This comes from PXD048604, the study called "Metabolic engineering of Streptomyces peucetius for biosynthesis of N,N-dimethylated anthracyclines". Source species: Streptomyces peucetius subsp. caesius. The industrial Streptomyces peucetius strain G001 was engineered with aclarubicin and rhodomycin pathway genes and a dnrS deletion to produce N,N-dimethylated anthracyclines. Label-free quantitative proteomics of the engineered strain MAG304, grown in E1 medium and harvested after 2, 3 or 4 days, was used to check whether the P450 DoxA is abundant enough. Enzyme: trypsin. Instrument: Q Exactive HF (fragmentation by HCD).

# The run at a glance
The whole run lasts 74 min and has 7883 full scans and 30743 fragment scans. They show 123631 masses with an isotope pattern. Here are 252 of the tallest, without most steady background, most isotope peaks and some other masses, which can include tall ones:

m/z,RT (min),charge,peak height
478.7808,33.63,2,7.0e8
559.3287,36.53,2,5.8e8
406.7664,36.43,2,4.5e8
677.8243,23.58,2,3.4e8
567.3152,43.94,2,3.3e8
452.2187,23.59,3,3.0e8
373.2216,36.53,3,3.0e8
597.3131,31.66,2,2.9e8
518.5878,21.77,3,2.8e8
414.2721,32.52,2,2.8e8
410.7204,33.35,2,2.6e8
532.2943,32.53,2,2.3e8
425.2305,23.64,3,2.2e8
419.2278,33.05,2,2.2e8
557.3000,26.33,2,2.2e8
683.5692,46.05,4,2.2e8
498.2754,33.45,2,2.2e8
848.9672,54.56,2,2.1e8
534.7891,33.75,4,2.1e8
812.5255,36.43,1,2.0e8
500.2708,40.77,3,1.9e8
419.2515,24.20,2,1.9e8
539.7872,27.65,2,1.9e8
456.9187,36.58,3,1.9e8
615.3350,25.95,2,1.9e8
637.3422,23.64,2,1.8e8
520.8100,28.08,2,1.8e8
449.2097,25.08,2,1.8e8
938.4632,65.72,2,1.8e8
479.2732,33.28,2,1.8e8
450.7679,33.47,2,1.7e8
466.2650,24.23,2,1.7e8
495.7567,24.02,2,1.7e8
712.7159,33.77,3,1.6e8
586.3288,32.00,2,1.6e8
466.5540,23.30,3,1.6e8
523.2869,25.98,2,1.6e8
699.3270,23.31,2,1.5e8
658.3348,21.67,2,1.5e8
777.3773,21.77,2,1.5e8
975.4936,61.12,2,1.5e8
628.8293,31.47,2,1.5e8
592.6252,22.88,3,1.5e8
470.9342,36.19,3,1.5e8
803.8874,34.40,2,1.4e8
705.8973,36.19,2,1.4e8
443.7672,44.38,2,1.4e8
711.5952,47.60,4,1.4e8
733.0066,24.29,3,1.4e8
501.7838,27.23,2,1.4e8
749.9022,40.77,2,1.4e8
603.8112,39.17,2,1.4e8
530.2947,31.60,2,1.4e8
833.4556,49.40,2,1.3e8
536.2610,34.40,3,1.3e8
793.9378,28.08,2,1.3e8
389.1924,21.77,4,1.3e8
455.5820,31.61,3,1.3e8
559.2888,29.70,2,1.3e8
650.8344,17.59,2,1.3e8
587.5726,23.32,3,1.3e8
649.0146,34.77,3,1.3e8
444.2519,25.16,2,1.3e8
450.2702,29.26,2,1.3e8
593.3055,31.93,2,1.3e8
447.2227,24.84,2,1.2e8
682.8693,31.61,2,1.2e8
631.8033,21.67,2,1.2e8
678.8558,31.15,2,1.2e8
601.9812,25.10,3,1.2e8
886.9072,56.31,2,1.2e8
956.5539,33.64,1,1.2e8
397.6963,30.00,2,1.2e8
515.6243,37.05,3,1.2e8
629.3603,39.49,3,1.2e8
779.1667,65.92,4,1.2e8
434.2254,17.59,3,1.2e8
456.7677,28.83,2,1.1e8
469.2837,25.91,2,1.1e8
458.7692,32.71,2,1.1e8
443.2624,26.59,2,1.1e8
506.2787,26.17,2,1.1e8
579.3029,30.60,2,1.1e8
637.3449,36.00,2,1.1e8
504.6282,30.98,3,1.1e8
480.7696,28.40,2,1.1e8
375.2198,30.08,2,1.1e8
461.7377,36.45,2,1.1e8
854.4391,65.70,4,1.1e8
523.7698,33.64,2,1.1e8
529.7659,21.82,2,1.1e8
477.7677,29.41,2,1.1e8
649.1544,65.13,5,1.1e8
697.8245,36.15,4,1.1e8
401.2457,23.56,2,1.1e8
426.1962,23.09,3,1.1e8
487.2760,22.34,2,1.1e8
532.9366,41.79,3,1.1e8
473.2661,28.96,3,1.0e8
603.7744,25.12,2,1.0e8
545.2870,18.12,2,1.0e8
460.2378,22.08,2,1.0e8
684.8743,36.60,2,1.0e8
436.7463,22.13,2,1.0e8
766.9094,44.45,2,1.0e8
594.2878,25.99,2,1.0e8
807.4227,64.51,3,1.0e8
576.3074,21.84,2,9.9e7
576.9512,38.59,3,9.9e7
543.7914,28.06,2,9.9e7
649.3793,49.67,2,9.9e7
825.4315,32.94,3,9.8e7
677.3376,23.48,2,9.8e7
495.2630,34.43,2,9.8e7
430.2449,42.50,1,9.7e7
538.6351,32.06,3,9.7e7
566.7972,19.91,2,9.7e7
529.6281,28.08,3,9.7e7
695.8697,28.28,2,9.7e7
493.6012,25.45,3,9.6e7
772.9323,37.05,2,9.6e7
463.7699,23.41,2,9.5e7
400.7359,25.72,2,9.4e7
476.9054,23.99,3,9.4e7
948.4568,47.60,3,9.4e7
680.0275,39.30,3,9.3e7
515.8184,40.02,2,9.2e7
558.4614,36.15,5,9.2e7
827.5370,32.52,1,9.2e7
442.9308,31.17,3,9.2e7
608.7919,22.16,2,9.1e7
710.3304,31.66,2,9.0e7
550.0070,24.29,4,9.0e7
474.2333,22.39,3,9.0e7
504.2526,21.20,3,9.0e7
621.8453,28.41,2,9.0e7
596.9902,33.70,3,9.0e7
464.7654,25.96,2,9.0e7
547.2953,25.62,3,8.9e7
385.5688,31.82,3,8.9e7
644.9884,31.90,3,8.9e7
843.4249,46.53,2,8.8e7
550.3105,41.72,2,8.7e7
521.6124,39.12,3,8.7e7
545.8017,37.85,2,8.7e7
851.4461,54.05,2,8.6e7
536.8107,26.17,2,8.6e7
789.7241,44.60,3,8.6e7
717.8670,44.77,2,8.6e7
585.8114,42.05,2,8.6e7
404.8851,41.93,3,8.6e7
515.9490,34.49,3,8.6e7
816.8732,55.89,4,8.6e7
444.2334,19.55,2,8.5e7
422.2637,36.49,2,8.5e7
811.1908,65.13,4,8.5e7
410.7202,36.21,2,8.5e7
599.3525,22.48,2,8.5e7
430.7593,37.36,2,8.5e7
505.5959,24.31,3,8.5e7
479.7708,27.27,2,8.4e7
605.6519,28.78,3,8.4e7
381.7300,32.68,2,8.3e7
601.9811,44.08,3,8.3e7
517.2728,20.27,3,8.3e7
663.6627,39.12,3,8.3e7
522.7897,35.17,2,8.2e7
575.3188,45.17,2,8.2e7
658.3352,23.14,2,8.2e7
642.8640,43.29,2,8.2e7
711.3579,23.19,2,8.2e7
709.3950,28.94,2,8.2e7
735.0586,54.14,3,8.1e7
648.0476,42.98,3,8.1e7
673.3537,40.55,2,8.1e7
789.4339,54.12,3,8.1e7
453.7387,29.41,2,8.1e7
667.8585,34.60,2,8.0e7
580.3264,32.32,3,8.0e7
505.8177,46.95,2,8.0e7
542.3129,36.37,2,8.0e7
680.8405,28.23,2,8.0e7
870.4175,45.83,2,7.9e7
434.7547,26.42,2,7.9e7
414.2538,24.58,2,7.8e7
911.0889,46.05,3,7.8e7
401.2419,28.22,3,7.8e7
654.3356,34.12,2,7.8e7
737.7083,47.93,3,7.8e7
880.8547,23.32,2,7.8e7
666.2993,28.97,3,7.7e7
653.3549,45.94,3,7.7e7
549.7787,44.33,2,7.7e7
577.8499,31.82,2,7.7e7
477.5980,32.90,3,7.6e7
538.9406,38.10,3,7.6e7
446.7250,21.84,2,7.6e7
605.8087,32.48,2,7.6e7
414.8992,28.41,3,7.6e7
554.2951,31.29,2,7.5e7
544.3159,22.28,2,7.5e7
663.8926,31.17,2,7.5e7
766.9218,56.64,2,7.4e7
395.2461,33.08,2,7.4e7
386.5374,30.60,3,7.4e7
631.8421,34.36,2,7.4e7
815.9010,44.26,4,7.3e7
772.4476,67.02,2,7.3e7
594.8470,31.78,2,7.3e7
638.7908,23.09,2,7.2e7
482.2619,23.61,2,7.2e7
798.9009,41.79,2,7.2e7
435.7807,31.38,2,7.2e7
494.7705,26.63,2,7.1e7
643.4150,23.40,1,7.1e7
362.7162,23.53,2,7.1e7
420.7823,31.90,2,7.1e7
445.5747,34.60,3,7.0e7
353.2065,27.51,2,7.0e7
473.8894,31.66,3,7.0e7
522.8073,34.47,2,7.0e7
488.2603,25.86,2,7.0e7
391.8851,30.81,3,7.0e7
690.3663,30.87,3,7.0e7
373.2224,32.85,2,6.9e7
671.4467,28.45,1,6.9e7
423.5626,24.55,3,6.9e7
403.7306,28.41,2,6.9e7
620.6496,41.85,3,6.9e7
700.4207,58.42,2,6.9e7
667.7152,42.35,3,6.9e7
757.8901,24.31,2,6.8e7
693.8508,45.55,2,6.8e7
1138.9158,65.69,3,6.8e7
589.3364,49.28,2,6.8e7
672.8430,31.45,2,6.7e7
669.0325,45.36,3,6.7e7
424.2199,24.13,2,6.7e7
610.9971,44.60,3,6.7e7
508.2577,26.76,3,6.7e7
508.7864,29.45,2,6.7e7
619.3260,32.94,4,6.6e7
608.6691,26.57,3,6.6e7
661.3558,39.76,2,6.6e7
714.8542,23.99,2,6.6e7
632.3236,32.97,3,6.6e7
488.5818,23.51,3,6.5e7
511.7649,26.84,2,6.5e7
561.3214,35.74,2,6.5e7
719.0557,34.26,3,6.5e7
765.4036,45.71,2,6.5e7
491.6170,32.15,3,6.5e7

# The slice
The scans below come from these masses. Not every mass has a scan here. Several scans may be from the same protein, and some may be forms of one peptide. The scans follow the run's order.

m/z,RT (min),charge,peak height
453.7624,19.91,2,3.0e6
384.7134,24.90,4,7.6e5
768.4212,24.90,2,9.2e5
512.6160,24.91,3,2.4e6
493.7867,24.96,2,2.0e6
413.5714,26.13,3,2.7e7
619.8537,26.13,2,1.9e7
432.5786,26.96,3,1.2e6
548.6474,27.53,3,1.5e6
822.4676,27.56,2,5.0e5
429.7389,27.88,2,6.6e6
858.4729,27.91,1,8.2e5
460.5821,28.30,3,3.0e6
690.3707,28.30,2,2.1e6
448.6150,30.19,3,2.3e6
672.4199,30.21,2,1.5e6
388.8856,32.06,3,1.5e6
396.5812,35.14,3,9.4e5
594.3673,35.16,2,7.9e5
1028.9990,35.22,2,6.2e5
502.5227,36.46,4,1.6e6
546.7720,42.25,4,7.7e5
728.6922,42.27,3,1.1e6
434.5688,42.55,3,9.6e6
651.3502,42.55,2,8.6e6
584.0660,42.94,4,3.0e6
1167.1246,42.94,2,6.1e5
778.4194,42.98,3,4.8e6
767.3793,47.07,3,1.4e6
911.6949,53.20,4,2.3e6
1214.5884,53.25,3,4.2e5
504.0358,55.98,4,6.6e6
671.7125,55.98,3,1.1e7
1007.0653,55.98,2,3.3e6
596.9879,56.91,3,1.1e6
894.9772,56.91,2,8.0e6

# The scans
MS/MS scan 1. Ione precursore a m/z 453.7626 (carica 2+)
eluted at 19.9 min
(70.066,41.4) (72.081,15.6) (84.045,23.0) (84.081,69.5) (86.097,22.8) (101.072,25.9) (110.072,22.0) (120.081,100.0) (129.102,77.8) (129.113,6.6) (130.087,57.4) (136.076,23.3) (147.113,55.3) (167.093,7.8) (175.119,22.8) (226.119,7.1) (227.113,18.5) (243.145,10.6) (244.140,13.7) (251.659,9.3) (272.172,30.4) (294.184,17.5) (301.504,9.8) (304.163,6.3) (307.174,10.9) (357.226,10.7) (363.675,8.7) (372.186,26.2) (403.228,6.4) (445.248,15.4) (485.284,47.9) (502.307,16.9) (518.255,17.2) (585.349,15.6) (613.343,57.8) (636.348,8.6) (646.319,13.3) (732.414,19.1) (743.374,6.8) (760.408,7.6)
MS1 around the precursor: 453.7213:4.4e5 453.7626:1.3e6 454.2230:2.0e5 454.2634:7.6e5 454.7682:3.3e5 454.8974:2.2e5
Fragment ions:
147.113,y1 +K
294.184,y2 +F
244.140,b2 +SR
357.226,b3 +I
485.284,b4 +Q
243.145,b4++
613.343,b5 +Q
307.174,b5++
760.408,b6 +F
129.102,y1-H2O
130.087,y1-NH3
227.113,b2-NH3
585.349,a5
732.414,a6
445.248,prec-NH3++
84.045,imm(Q-NH3)
84.081,imm(K-NH3)
86.097,imm(L/I)
101.072,imm(Q)
120.081,imm(F)
129.113,imm(R)
Suggested sequence: SRIQQFK, very high, 99%
From: Large ribosomal subunit protein bL19 (rplS, A0ABY6ICF9)
Probably co-isolated: YPQDVER, charge 2, m/z 453.72; its peaks: y1 175.119, y2 304.163, y3 403.228, y4 518.255, y5 646.319, y6 743.374

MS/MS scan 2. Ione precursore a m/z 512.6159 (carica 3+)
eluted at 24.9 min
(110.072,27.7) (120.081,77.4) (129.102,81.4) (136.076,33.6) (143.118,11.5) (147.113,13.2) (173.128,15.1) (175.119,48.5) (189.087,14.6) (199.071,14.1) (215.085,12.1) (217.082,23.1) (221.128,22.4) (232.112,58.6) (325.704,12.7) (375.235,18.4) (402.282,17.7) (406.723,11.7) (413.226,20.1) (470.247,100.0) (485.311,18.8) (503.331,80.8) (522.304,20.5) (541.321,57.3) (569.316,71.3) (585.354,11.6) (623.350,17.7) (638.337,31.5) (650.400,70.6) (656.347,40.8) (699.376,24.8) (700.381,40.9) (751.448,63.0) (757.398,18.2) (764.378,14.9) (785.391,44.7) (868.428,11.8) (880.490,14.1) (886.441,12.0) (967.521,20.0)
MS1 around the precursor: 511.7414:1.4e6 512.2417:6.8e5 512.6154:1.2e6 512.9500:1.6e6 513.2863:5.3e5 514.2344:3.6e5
Fragment ions:
147.113,y1 +K
402.282,y3 +VR
503.331,y4 +T
650.400,y5 +F
325.704,y5++
751.448,y6 +T
880.490,y7 +E
967.521,y8 +S
413.226,b4
470.247,b5 +G
569.316,b6 +V
656.347,b7 +S
785.391,b8 +E
886.441,b9 +T
129.102,y1-H2O
638.337,b7-H2O
868.428,b9-H2O
541.321,a6
757.398,a8
189.087,int SE-CO
199.071,int SE-H2O
217.082,int SE
120.081,imm(F)
Suggested sequence: RQGAGVSETFTVRK, very high, 99%
From: Large ribosomal subunit protein bL19 (rplS, A0ABY6ICF9)

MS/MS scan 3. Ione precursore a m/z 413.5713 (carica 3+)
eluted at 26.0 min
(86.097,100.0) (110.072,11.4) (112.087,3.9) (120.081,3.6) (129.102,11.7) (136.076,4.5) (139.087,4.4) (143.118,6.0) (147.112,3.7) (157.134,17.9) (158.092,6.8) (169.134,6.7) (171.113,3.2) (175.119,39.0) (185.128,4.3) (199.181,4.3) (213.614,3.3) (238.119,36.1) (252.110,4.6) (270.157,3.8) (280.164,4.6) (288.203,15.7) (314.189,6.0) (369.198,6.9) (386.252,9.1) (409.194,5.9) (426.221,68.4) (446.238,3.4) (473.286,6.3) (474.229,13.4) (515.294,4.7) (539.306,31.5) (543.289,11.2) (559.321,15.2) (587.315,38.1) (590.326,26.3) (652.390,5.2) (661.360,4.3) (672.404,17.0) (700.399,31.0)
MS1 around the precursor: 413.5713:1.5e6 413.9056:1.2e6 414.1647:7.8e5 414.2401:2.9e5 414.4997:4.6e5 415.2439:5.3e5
Fragment ions:
175.119,y1 +R
369.198,y3 +GH
426.221,y4 +G
213.614,y4++
539.306,y5 +I
270.157,y5++
652.390,y6 +L
474.229,b4
587.315,b5 +L
700.399,b6 +L
158.092,y1-NH3
409.194,y4-NH3
446.238,a4
559.321,a5
672.404,a6
143.118,int IG-CO
171.113,int IG
252.110,int GGH
86.097,imm(L/I)
110.072,imm(H)
112.087,imm(R-NH3)
Suggested sequence: TRDTLLIGGHR, very high, 99%

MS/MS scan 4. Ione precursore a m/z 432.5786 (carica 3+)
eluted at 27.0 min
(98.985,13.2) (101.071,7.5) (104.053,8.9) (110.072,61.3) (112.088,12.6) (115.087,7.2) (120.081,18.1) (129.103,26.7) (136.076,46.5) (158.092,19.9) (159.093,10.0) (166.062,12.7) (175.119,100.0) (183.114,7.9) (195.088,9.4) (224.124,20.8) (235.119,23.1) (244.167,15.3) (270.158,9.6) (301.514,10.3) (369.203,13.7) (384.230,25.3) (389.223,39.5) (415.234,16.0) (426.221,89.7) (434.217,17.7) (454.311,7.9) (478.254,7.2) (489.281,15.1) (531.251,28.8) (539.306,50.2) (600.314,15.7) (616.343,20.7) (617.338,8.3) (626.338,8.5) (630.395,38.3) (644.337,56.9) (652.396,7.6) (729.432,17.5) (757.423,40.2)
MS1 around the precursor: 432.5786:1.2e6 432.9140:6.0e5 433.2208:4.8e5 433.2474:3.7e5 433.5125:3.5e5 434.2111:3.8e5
Fragment ions:
175.119,y1 +R
369.203,y3 +GH
426.221,y4 +G
539.306,y5 +I
270.158,y5++
652.396,y6 +L
531.251,b4
644.337,b5 +L
757.423,b6 +L
158.092,y1-NH3
616.343,a5
729.432,a6
195.088,int GH
110.072,imm(H)
112.088,imm(R-NH3)
Suggested sequence: TRD[+57.0215]TLLIGGHR, very low, 35%; alternatively [+57.0215]-TRDTLLIGGHR, very low, 20%
Positional isomers that this scan does not fully resolve.

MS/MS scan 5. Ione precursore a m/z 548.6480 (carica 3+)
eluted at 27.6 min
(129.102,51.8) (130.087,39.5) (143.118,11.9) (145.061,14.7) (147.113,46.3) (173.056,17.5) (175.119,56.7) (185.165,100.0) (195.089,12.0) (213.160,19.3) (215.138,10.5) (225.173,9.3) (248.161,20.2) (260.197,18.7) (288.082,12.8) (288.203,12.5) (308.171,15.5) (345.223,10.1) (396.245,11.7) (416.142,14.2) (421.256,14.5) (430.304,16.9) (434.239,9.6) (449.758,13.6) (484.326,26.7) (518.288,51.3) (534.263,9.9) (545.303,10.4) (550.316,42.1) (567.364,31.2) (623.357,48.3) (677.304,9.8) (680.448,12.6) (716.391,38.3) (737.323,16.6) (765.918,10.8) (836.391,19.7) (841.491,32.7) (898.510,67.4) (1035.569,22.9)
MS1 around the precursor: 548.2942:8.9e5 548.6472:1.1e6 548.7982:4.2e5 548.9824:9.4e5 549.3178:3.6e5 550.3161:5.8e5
Fragment ions:
175.119,y1 +R
345.223,y3 +AV
545.303,y5 +AE
841.491,y8 +PAK
898.510,y9 +G
449.758,y9++
1035.569,y10 +H
518.288,y10++
623.357,y12++ +PL
716.391,y14++ +GE
765.918,y15++ +V
213.160,b2 +LV
550.316,b11++
185.165,a2
195.089,int HG
308.171,int LHG
Suggested sequence: LVGEPLHGPAKAEAVR, very high, 99%
From: HAD-IB family hydrolase (OGH68_20775, A0ABY6I9X4)

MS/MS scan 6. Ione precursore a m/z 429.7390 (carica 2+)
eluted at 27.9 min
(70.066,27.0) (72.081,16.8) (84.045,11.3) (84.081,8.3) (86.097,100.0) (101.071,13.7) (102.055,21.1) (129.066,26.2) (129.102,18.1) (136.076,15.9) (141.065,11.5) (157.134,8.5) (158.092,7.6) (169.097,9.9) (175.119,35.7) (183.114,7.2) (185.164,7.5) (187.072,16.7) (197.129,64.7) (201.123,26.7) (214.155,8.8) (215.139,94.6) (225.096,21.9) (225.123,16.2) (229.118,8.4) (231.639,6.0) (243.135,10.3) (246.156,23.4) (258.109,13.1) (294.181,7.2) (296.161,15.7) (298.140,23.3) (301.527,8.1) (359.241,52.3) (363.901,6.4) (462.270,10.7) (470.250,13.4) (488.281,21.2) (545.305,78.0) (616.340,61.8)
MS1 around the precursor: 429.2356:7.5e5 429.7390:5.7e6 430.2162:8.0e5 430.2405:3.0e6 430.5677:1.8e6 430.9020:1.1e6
Fragment ions:
175.119,y1 +R
246.156,y2 +A
359.241,y3 +L
488.281,y4 +E
545.305,y5 +G
616.340,y6 +A
243.135,b2 +EL
158.092,y1-NH3
225.123,b2-H2O
296.161,b3-H2O
102.055,a1
215.139,a2
101.071,int AG-CO
129.066,int AG
187.072,int GE
258.109,int AGE
84.045,imm(E-H2O)
86.097,imm(L/I)
Suggested sequence: ELAGELAR, very high, 99%
From: Tryptophan synthase alpha chain (trpA, A0ABY6I5R6)

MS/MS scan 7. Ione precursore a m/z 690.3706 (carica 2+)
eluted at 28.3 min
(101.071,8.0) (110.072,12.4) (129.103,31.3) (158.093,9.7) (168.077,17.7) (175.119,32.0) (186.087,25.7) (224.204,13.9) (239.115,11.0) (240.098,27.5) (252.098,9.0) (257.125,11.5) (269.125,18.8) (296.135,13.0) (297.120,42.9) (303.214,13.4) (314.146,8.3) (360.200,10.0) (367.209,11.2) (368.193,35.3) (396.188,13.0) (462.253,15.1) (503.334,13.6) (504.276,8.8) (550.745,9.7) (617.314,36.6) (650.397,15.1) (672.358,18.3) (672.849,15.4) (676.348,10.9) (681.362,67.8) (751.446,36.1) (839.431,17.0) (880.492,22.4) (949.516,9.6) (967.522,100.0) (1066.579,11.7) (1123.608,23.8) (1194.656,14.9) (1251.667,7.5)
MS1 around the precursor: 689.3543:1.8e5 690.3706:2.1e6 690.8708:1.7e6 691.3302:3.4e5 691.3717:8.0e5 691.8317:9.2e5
Against scan 2, this peptide measures about 156.10 Da lighter. The peaks in common include that scan's y4, y5, y6, y7 and y8. Shifted by that mass: that scan's b4 to 257.125 (b3 here), b5 to 314.146 (b4 here).
Fragment ions:
303.214,y2 +RK
503.334,y4 +TV
650.397,y5 +F
751.446,y6 +T
880.492,y7 +E
967.522,y8 +S
1066.579,y9 +V
1123.608,y10 +G
1194.656,y11 +A
1251.667,y12 +G
186.087,b2 +QG
257.125,b3 +A
314.146,b4 +G
617.314,b12++
129.103,y1-H2O
949.516,y8-H2O
168.077,b2-H2O
239.115,b3-H2O
240.098,b3-NH3
296.135,b4-H2O
297.120,b4-NH3
396.188,b5-NH3
101.071,a1
158.093,a2
681.362,prec-H2O++
Suggested sequence: QGAGVSETFTVRK, very high, 99%
From: Large ribosomal subunit protein bL19 (rplS, A0ABY6ICF9)

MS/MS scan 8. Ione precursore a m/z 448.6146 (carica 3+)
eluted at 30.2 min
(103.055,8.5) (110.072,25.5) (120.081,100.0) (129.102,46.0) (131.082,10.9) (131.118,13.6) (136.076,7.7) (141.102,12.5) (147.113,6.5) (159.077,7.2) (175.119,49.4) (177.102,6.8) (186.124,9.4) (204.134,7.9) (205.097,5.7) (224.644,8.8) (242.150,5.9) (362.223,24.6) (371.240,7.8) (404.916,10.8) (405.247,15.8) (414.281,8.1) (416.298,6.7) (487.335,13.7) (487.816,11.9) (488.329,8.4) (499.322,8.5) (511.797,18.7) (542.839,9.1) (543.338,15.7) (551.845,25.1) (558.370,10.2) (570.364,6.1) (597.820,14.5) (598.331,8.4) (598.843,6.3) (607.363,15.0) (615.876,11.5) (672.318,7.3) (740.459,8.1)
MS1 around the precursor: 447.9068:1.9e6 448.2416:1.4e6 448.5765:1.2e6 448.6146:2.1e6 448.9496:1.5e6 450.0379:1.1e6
Fragment ions:
175.119,y1 +R
414.281,y7++
487.816,y8++ +F
551.845,y9++ +Q
615.876,y10++ +Q
242.150,b2 +IQ
543.338,y9-NH3++
607.363,y10-NH3++
186.124,int KG
120.081,imm(F)
Suggested sequence: IQQFKGVVIRR, high, 85%
From: Large ribosomal subunit protein bL19 (rplS, A0ABY6ICF9)

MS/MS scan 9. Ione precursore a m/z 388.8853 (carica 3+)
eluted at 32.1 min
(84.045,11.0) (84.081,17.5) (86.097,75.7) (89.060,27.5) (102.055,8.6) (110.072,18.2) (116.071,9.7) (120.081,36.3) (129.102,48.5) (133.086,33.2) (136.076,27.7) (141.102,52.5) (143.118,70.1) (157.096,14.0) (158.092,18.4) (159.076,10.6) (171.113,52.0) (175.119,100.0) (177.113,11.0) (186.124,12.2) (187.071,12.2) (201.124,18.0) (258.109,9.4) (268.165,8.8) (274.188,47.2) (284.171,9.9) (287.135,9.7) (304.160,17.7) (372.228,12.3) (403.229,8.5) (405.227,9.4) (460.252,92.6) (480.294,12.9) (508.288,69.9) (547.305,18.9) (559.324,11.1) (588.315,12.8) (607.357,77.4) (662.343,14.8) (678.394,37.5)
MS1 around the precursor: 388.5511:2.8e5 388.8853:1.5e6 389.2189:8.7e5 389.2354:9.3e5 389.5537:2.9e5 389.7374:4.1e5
Fragment ions:
175.119,y1 +R
304.160,y2 +E
403.229,y3 +V
460.252,y4 +G
559.324,y5 +V
186.124,b1 +[+57.0215]-K
372.228,b3 +VS
158.092,y1-NH3
287.135,y2-NH3
268.165,b2-NH3
588.315,b5-H2O
84.045,imm(E-H2O)
84.081,imm(K-NH3)
102.055,imm(E)
120.081,imm(F)
Suggested sequence: [+57.0215]-KVSFSVGVER, moderate, 65%; alternatively K[+57.0215]VSFSVGVER, very low, 25%
Positional isomers that this scan does not fully resolve.
From: Large ribosomal subunit protein bL19 (rplS, A0ABY6ICF9)

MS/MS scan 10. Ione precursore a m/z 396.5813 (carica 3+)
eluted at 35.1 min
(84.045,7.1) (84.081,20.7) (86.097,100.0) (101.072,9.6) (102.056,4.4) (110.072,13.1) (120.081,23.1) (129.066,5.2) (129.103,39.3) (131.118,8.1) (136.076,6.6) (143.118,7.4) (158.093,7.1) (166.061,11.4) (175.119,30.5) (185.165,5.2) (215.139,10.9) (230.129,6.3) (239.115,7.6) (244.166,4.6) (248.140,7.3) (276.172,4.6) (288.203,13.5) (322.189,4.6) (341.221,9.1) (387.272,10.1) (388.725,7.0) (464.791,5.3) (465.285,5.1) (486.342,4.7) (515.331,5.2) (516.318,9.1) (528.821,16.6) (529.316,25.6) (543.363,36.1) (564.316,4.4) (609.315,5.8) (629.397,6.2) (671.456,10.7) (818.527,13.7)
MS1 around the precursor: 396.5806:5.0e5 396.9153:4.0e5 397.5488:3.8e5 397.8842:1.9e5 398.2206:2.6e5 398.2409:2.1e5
Fragment ions:
175.119,y1 +R
288.203,y2 +I
387.272,y3 +V
486.342,y4 +V
543.363,y5 +G
671.456,y6 +K
818.527,y7 +F
158.093,y1-NH3
465.285,y8-NH3++
529.316,y9-NH3++
276.172,int FK
84.045,imm(Q-NH3)
84.081,imm(K-NH3)
86.097,imm(L/I)
101.072,imm(Q)
120.081,imm(F)
Suggested sequence: IQQFKGVVIR, very high, 99%
From: Large ribosomal subunit protein bL19 (rplS, A0ABY6ICF9)

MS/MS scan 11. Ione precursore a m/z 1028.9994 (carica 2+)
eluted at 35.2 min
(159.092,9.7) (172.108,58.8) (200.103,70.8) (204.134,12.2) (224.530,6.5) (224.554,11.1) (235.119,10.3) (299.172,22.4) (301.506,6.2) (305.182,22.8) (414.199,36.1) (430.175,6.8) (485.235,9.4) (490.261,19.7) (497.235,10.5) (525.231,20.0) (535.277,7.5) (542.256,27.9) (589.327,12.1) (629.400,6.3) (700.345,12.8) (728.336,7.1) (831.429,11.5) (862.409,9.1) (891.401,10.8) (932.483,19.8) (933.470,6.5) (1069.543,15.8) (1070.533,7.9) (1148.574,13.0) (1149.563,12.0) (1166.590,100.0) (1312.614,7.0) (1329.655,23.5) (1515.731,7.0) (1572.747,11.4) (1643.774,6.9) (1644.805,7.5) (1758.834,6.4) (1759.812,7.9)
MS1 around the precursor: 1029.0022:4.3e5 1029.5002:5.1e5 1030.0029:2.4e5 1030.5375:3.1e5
Fragment ions: no assignments
Suggested sequence: unknown

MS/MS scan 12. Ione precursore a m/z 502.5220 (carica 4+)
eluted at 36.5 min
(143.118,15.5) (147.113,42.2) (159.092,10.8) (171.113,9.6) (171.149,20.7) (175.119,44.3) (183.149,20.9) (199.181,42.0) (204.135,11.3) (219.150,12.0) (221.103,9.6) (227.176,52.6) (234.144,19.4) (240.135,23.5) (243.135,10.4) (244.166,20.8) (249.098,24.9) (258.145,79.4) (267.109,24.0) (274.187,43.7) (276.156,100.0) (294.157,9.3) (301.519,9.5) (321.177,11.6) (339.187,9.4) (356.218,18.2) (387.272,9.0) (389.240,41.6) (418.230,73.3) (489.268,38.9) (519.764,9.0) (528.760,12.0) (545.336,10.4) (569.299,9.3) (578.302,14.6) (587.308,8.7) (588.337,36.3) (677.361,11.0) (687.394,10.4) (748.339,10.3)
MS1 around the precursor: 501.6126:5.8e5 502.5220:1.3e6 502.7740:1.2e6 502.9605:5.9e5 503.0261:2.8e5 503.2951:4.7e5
Fragment ions:
147.113,y1 +K
234.144,y2 +S
321.177,y3 +S
418.230,y4 +P
489.268,y5 +A
588.337,y6 +V
267.109,b2 +EH
587.308,b11++
249.098,b2-H2O
528.760,b10-H2O++
578.302,b11-H2O++
Suggested sequence: EHAEKHGLATVFVVAPSSK, very high, 99%
From: Tryptophan synthase alpha chain (trpA, A0ABY6I5R6)

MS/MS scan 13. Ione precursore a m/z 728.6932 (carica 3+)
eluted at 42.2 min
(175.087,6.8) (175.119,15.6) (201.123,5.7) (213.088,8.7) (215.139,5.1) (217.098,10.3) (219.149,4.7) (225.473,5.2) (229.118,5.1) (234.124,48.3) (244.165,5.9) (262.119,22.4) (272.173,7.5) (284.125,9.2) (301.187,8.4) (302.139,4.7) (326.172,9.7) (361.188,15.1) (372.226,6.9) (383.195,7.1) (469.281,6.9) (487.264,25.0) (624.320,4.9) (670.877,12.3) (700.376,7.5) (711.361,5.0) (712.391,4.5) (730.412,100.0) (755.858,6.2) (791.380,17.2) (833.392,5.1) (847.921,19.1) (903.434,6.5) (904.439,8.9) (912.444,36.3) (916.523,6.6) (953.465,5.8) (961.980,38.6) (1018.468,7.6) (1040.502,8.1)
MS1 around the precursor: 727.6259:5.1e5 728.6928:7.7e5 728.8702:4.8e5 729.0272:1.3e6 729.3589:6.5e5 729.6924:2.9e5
Fragment ions:
175.119,y1 +R
487.264,y5
624.320,y6 +H
1040.502,y9 +EWT
755.858,y13++
791.380,y14++ +A
847.921,y15++ +L
912.444,y16++ +E
961.980,y17++ +V
262.119,b2 +NF
361.188,b3 +V
903.434,y16-H2O++
953.465,y17-NH3++
234.124,a2
201.123,int VE-CO
229.118,int VE
Suggested sequence: NFVELAQGEREWTHPGTGR, very high, 99%

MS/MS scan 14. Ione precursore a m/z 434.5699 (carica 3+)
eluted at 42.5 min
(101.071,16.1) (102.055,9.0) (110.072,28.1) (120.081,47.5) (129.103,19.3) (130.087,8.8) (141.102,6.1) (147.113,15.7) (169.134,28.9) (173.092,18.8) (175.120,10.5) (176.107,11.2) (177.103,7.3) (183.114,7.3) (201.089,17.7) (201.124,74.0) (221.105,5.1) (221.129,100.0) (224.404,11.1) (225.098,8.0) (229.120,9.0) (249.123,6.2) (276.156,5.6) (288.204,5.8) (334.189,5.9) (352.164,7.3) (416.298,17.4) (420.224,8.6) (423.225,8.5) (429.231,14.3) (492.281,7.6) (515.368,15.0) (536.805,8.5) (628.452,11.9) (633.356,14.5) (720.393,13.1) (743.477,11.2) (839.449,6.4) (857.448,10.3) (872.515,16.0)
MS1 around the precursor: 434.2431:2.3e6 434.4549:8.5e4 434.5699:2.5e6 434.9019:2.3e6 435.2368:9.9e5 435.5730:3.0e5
Fragment ions:
147.113,y1 +K
276.156,y2 +E
423.225,y3 +F
633.356,y5 +PI
720.393,y6 +S
857.448,y7 +H
429.231,y7++
249.123,b2 +TF
129.103,y1-H2O
130.087,y1-NH3
839.449,y7-H2O
420.224,y7-H2O++
221.129,a2
225.098,int HS
334.189,int PVH
102.055,imm(E)
110.072,imm(H)
120.081,imm(F)
Suggested sequence: TFPVHSPIFEK, very high, 99%
From: Large ribosomal subunit protein bL19 (rplS, A0ABY6ICF9)

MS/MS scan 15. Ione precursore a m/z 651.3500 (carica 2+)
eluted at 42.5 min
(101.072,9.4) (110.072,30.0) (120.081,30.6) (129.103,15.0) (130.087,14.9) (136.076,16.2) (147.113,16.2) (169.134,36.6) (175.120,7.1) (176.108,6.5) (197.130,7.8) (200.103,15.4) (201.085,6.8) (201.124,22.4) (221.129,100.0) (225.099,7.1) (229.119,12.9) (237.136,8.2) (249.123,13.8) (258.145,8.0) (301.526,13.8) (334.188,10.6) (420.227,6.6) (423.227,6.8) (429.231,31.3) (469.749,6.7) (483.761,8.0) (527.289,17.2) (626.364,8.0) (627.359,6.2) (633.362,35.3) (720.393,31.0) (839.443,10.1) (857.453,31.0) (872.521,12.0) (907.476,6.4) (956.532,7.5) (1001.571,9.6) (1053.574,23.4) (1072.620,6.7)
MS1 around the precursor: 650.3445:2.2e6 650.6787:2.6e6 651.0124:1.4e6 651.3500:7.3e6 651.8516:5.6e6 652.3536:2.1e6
Same neutral mass as scan 14, at another charge and at about the same time. Recurring here: scan 14's b2, y1, y3, y5, y6, y7 and y7++.
Fragment ions:
147.113,y1 +K
423.227,y3 +FE
633.362,y5 +PI
720.393,y6 +S
857.453,y7 +H
429.231,y7++
1053.574,y9 +PV
527.289,y9++
249.123,b2 +TF
129.103,y1-H2O
130.087,y1-NH3
258.145,y2-H2O
839.443,y7-H2O
420.227,y7-H2O++
221.129,a2
169.134,int PV-CO
197.130,int PV
225.099,int HS
237.136,int VH
334.188,int PVH
110.072,imm(H)
120.081,imm(F)
Suggested sequence: TFPVHSPIFEK, very high, 99%
From: Large ribosomal subunit protein bL19 (rplS, A0ABY6ICF9)

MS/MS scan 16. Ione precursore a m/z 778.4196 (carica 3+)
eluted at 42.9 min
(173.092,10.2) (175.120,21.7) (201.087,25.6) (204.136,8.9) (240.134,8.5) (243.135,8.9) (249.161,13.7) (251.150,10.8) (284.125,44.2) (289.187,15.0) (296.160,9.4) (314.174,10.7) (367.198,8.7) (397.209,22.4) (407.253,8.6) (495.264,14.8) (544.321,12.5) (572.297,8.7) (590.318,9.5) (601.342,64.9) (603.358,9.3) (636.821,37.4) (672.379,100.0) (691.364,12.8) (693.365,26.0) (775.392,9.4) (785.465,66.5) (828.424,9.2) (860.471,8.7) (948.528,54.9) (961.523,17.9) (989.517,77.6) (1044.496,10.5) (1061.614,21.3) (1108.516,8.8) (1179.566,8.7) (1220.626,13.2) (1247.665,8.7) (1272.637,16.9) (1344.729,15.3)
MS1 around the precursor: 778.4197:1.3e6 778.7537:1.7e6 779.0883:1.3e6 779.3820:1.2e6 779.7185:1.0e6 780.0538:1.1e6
Fragment ions:
175.120,y1 +R
544.321,y5
601.342,y6 +G
672.379,y7 +A
785.465,y8 +I
948.528,y9 +Y
1061.614,y10 +L
1247.665,y12 +GE
1344.729,y13 +P
251.150,b2 +HL
407.253,b3 +R
860.471,b8
989.517,b9 +E
495.264,b9++
572.297,b11++ +PG
1272.637,b12 +E
636.821,b12++
693.365,b13++ +L
961.523,a9
243.135,int EL
284.125,int GEP
397.209,int PVAE
Suggested sequence: HLRPVAEGEPGELYIAGGQLAR, very high, 99%
Probably co-isolated: EALAAAHESLDALTDHTSVDAAK, charge 3, m/z 779.39; its peaks: b2 201.087, y3 289.187, b3 314.174, y6 590.318, y7 691.364, y8 828.424, y10 1044.496, b12 1179.566

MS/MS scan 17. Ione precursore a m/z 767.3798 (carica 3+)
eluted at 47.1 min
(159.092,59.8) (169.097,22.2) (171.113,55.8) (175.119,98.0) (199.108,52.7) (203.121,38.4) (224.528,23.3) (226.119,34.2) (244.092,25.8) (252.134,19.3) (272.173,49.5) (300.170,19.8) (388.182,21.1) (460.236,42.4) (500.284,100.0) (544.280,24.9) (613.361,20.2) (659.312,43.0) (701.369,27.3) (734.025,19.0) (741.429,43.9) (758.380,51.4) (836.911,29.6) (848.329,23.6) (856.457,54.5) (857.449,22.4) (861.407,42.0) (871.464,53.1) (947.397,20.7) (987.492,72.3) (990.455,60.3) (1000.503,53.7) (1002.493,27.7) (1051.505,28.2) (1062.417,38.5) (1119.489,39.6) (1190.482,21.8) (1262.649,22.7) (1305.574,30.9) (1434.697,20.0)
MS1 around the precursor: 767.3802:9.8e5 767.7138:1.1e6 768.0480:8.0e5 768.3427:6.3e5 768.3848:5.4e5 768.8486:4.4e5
Fragment ions:
175.119,y1 +R
500.284,y4 +PLD
613.361,y5 +L
741.429,y6 +Q
856.457,y7 +D
987.492,y8 +M
1262.649,y10 +FK
1434.697,y12 +GD
836.911,y14++ +HT
1051.505,y19++
199.108,b2 +TP
252.134,b3-H2O
171.113,a2
226.119,int PAG
Suggested sequence: TPAGMAVHTGDFKMDQLPLDR, very high, 99%

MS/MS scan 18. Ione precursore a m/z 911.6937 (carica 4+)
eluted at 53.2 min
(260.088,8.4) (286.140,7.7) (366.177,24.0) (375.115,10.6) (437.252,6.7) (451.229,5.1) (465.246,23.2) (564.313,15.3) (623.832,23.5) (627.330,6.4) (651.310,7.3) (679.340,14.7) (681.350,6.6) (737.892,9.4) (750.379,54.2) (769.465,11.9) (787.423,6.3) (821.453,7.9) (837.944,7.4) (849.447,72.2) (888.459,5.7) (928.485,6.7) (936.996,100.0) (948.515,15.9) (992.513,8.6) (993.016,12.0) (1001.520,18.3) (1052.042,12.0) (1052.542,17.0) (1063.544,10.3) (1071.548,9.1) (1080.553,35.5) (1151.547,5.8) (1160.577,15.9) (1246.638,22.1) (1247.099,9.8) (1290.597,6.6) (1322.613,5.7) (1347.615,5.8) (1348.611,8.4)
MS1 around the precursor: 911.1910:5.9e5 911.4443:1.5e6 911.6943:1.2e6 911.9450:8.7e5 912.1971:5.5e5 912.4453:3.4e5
Fragment ions:
769.465,y6
1246.638,y11
623.832,y11++
681.350,y12++ +D
737.892,y13++ +I
787.423,y14++ +V
837.944,y15++ +T
888.459,y16++ +T
936.996,y17++ +P
1001.520,y18++ +E
1052.042,y19++ +T
1080.553,y20++ +G
1160.577,y21++ +C[+57.0215]
1347.615,y25++
366.177,b3 +LDH
465.246,b4 +V
564.313,b5 +V
679.340,b6 +D
750.379,b7 +A
849.447,b8 +V
948.515,b9 +V
1063.544,b10 +D
1322.613,b13 +SGD
928.485,y17-NH3++
992.513,y18-H2O++
993.016,y18-NH3++
1071.548,y20-H2O++
1151.547,y21-H2O++
437.252,a4
821.453,a8
260.088,int DSG
286.140,int VDA
375.115,int DSGD
451.229,int DHVV
1052.542,y19++ M+1
Suggested sequence: LDHVVDAVVDSGDC[+57.0215]GTEPTTVIDFSGGEPEIVRR with an M+2 precursor, very high, 99%

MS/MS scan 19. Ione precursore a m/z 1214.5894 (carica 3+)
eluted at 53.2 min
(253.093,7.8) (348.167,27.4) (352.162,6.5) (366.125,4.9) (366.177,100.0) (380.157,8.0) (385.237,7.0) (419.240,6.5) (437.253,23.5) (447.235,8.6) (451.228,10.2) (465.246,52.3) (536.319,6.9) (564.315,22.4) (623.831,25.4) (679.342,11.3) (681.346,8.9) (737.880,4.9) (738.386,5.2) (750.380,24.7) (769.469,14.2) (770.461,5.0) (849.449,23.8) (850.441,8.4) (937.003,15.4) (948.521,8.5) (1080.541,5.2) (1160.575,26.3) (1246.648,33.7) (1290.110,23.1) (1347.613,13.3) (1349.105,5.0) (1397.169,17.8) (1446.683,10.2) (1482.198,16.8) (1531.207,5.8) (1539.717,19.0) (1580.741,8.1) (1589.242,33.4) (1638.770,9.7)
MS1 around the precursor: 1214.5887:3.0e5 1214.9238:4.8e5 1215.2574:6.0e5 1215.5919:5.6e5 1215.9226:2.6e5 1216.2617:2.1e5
Fragment ions:
769.469,y6
385.237,y6++
1246.648,y11
623.831,y11++
681.346,y12++ +D
737.880,y13++ +I
937.003,y17++
1080.541,y20++ +GTE
1160.575,y21++ +C[+57.0215]
1290.110,y24++ +SGD
1347.613,y25++ +D
1397.169,y26++ +V
1446.683,y27++ +V
1482.198,y28++ +A
1539.717,y29++ +D
1589.242,y30++ +V
1638.770,y31++ +V
366.177,b3 +LDH
465.246,b4 +V
564.315,b5 +V
679.342,b6 +D
750.380,b7 +A
849.449,b8 +V
948.521,b9 +V
1531.207,y29-NH3++
1580.741,y30-NH3++
348.167,b3-H2O
447.235,b4-H2O
437.253,a4
536.319,a5
253.093,int DH
352.162,int DHV
451.228,int DHVV
738.386,y13++ M+1
Suggested sequence: LDHVVDAVVDSGDC[+57.0215]GTEPTTVIDFSGGEPEIVRR, high, 90%

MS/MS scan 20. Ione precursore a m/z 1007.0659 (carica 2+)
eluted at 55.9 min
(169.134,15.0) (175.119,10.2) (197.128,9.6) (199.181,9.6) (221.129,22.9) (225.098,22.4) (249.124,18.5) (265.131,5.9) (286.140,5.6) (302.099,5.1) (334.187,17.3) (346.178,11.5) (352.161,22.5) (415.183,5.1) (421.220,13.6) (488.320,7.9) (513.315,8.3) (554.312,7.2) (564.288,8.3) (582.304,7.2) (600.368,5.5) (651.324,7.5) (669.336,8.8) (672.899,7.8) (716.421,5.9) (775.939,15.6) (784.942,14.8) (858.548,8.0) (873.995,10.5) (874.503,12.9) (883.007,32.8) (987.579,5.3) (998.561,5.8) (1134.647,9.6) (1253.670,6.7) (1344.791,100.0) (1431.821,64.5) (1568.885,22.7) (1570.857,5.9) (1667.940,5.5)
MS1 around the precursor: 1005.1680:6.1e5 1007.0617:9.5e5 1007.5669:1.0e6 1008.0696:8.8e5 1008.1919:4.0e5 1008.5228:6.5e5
Relative to scan 14, the neutral mass is about 711.43 Da heavier. Recurring here: scan 14's b2. Moved by the same mass: that scan's y1 to 858.548 (y7 here), y2 to 987.579 (y8 here), y3 to 1134.647 (y9 here), y5 to 1344.791 (y11 here), y6 to 1431.821 (y12 here).
Fragment ions:
175.119,y1 +R
488.320,y4 +LVT
858.548,y7 +KIE
987.579,y8 +E
1134.647,y9 +F
1344.791,y11 +PI
672.899,y11++
1431.821,y12 +S
716.421,y12++
1568.885,y13 +H
784.942,y13++
1667.940,y14 +V
883.007,y15++ +P
249.124,b2 +TF
346.178,b3 +P
582.304,b5 +VH
669.336,b6 +S
775.939,y13-H2O++
873.995,y15-H2O++
874.503,y15-NH3++
564.288,b5-H2O
651.324,b6-H2O
221.129,a2
554.312,a5
998.561,prec-NH3++
169.134,int PV-CO
197.128,int PV
225.098,int HS
334.187,int PVH
421.220,int PVHS
Suggested sequence: TFPVHSPIFEKIELVTR, very high, 99%
From: Large ribosomal subunit protein bL19 (rplS, A0ABY6ICF9)

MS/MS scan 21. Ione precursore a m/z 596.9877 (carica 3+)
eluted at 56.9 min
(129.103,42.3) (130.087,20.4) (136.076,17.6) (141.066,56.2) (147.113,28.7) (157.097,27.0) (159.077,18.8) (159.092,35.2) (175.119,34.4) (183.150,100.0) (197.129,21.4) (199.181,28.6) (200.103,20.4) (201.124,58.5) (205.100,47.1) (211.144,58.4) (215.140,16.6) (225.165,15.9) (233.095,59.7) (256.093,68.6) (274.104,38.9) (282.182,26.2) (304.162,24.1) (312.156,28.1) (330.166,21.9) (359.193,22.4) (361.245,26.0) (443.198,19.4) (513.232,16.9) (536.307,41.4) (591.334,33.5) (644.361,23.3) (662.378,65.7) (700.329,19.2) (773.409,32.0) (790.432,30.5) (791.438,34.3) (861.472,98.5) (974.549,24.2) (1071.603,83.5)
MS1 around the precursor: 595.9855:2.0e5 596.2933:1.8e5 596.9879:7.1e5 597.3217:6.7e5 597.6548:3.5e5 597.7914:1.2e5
Fragment ions:
147.113,y1 +K
361.245,y3 +TL
591.334,y5 +TE
662.378,y6 +A
790.432,y7 +Q
861.472,y8 +A
974.549,y9 +L
1071.603,y10 +P
536.307,y10++
159.077,b2 +GT
274.104,b3 +D
129.103,y1-H2O
130.087,y1-NH3
644.361,y6-H2O
773.409,y7-NH3
141.066,b2-H2O
256.093,b3-H2O
700.329,b7-H2O
183.150,int PL-CO
197.129,int VP
200.103,int AQ
205.100,int TM-CO
211.144,int PL
215.140,int IT
233.095,int TM
282.182,int PLA
312.156,int TDI-H2O
330.166,int TDI
Suggested sequence: GTDITMVPLAQATETLK, very high, 99%

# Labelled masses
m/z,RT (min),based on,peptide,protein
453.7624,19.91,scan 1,SRIQQFK,rplS
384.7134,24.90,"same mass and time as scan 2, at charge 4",RQGAGVSETFTVRK,rplS
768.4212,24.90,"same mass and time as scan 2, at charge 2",RQGAGVSETFTVRK,rplS
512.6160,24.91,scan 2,RQGAGVSETFTVRK,rplS
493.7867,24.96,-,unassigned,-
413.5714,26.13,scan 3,TRDTLLIGGHR,-
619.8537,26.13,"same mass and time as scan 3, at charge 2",TRDTLLIGGHR,-
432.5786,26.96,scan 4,TRD[+57.0215]TLLIGGHR (only a guess),-
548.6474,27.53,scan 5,LVGEPLHGPAKAEAVR,HAD-IB family hydrolase (A0ABY6I9X4)
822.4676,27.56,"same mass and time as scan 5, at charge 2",LVGEPLHGPAKAEAVR,HAD-IB family hydrolase (A0ABY6I9X4)
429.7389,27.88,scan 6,ELAGELAR,trpA
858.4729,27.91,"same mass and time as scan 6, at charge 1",ELAGELAR,trpA
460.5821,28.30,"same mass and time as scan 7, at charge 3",QGAGVSETFTVRK,rplS
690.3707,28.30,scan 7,QGAGVSETFTVRK,rplS
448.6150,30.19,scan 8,IQQFKGVVIRR,rplS
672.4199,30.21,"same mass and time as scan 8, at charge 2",IQQFKGVVIRR,rplS
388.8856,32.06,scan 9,[+57.0215]-KVSFSVGVER (site uncertain),rplS
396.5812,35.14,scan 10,IQQFKGVVIR,rplS
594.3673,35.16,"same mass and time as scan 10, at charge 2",IQQFKGVVIR,rplS
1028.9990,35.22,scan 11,unassigned,-
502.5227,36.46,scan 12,EHAEKHGLATVFVVAPSSK,trpA
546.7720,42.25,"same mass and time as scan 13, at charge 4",NFVELAQGEREWTHPGTGR,-
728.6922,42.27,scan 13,NFVELAQGEREWTHPGTGR,-
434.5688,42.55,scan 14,TFPVHSPIFEK,rplS
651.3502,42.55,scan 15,TFPVHSPIFEK,rplS
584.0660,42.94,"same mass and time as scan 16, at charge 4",HLRPVAEGEPGELYIAGGQLAR,-
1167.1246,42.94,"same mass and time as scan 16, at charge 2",HLRPVAEGEPGELYIAGGQLAR,-
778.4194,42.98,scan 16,HLRPVAEGEPGELYIAGGQLAR,-
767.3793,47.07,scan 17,TPAGMAVHTGDFKMDQLPLDR,-
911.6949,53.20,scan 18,LDHVVDAVVDSGDC[+57.0215]GTEPTTVIDFSGGEPEIVRR with an M+2 precursor,-
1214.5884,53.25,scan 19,LDHVVDAVVDSGDC[+57.0215]GTEPTTVIDFSGGEPEIVRR,-
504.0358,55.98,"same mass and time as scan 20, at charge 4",TFPVHSPIFEKIELVTR,rplS
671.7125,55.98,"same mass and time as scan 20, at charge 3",TFPVHSPIFEKIELVTR,rplS
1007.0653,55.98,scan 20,TFPVHSPIFEKIELVTR,rplS
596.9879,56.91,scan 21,GTDITMVPLAQATETLK,-
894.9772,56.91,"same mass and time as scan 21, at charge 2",GTDITMVPLAQATETLK,-

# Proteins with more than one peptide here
- Scans 1, 2, 7, 8, 9, 10, 14, 15 and 20: 8 peptides of Large ribosomal subunit protein bL19 (rplS, A0ABY6ICF9). These scans cover residues 38-89 of its 116 residues.
- Scans 6 and 12: 2 peptides of Tryptophan synthase alpha chain (trpA, A0ABY6I5R6). These scans cover residues 144-162 and 258-265 of its 271 residues.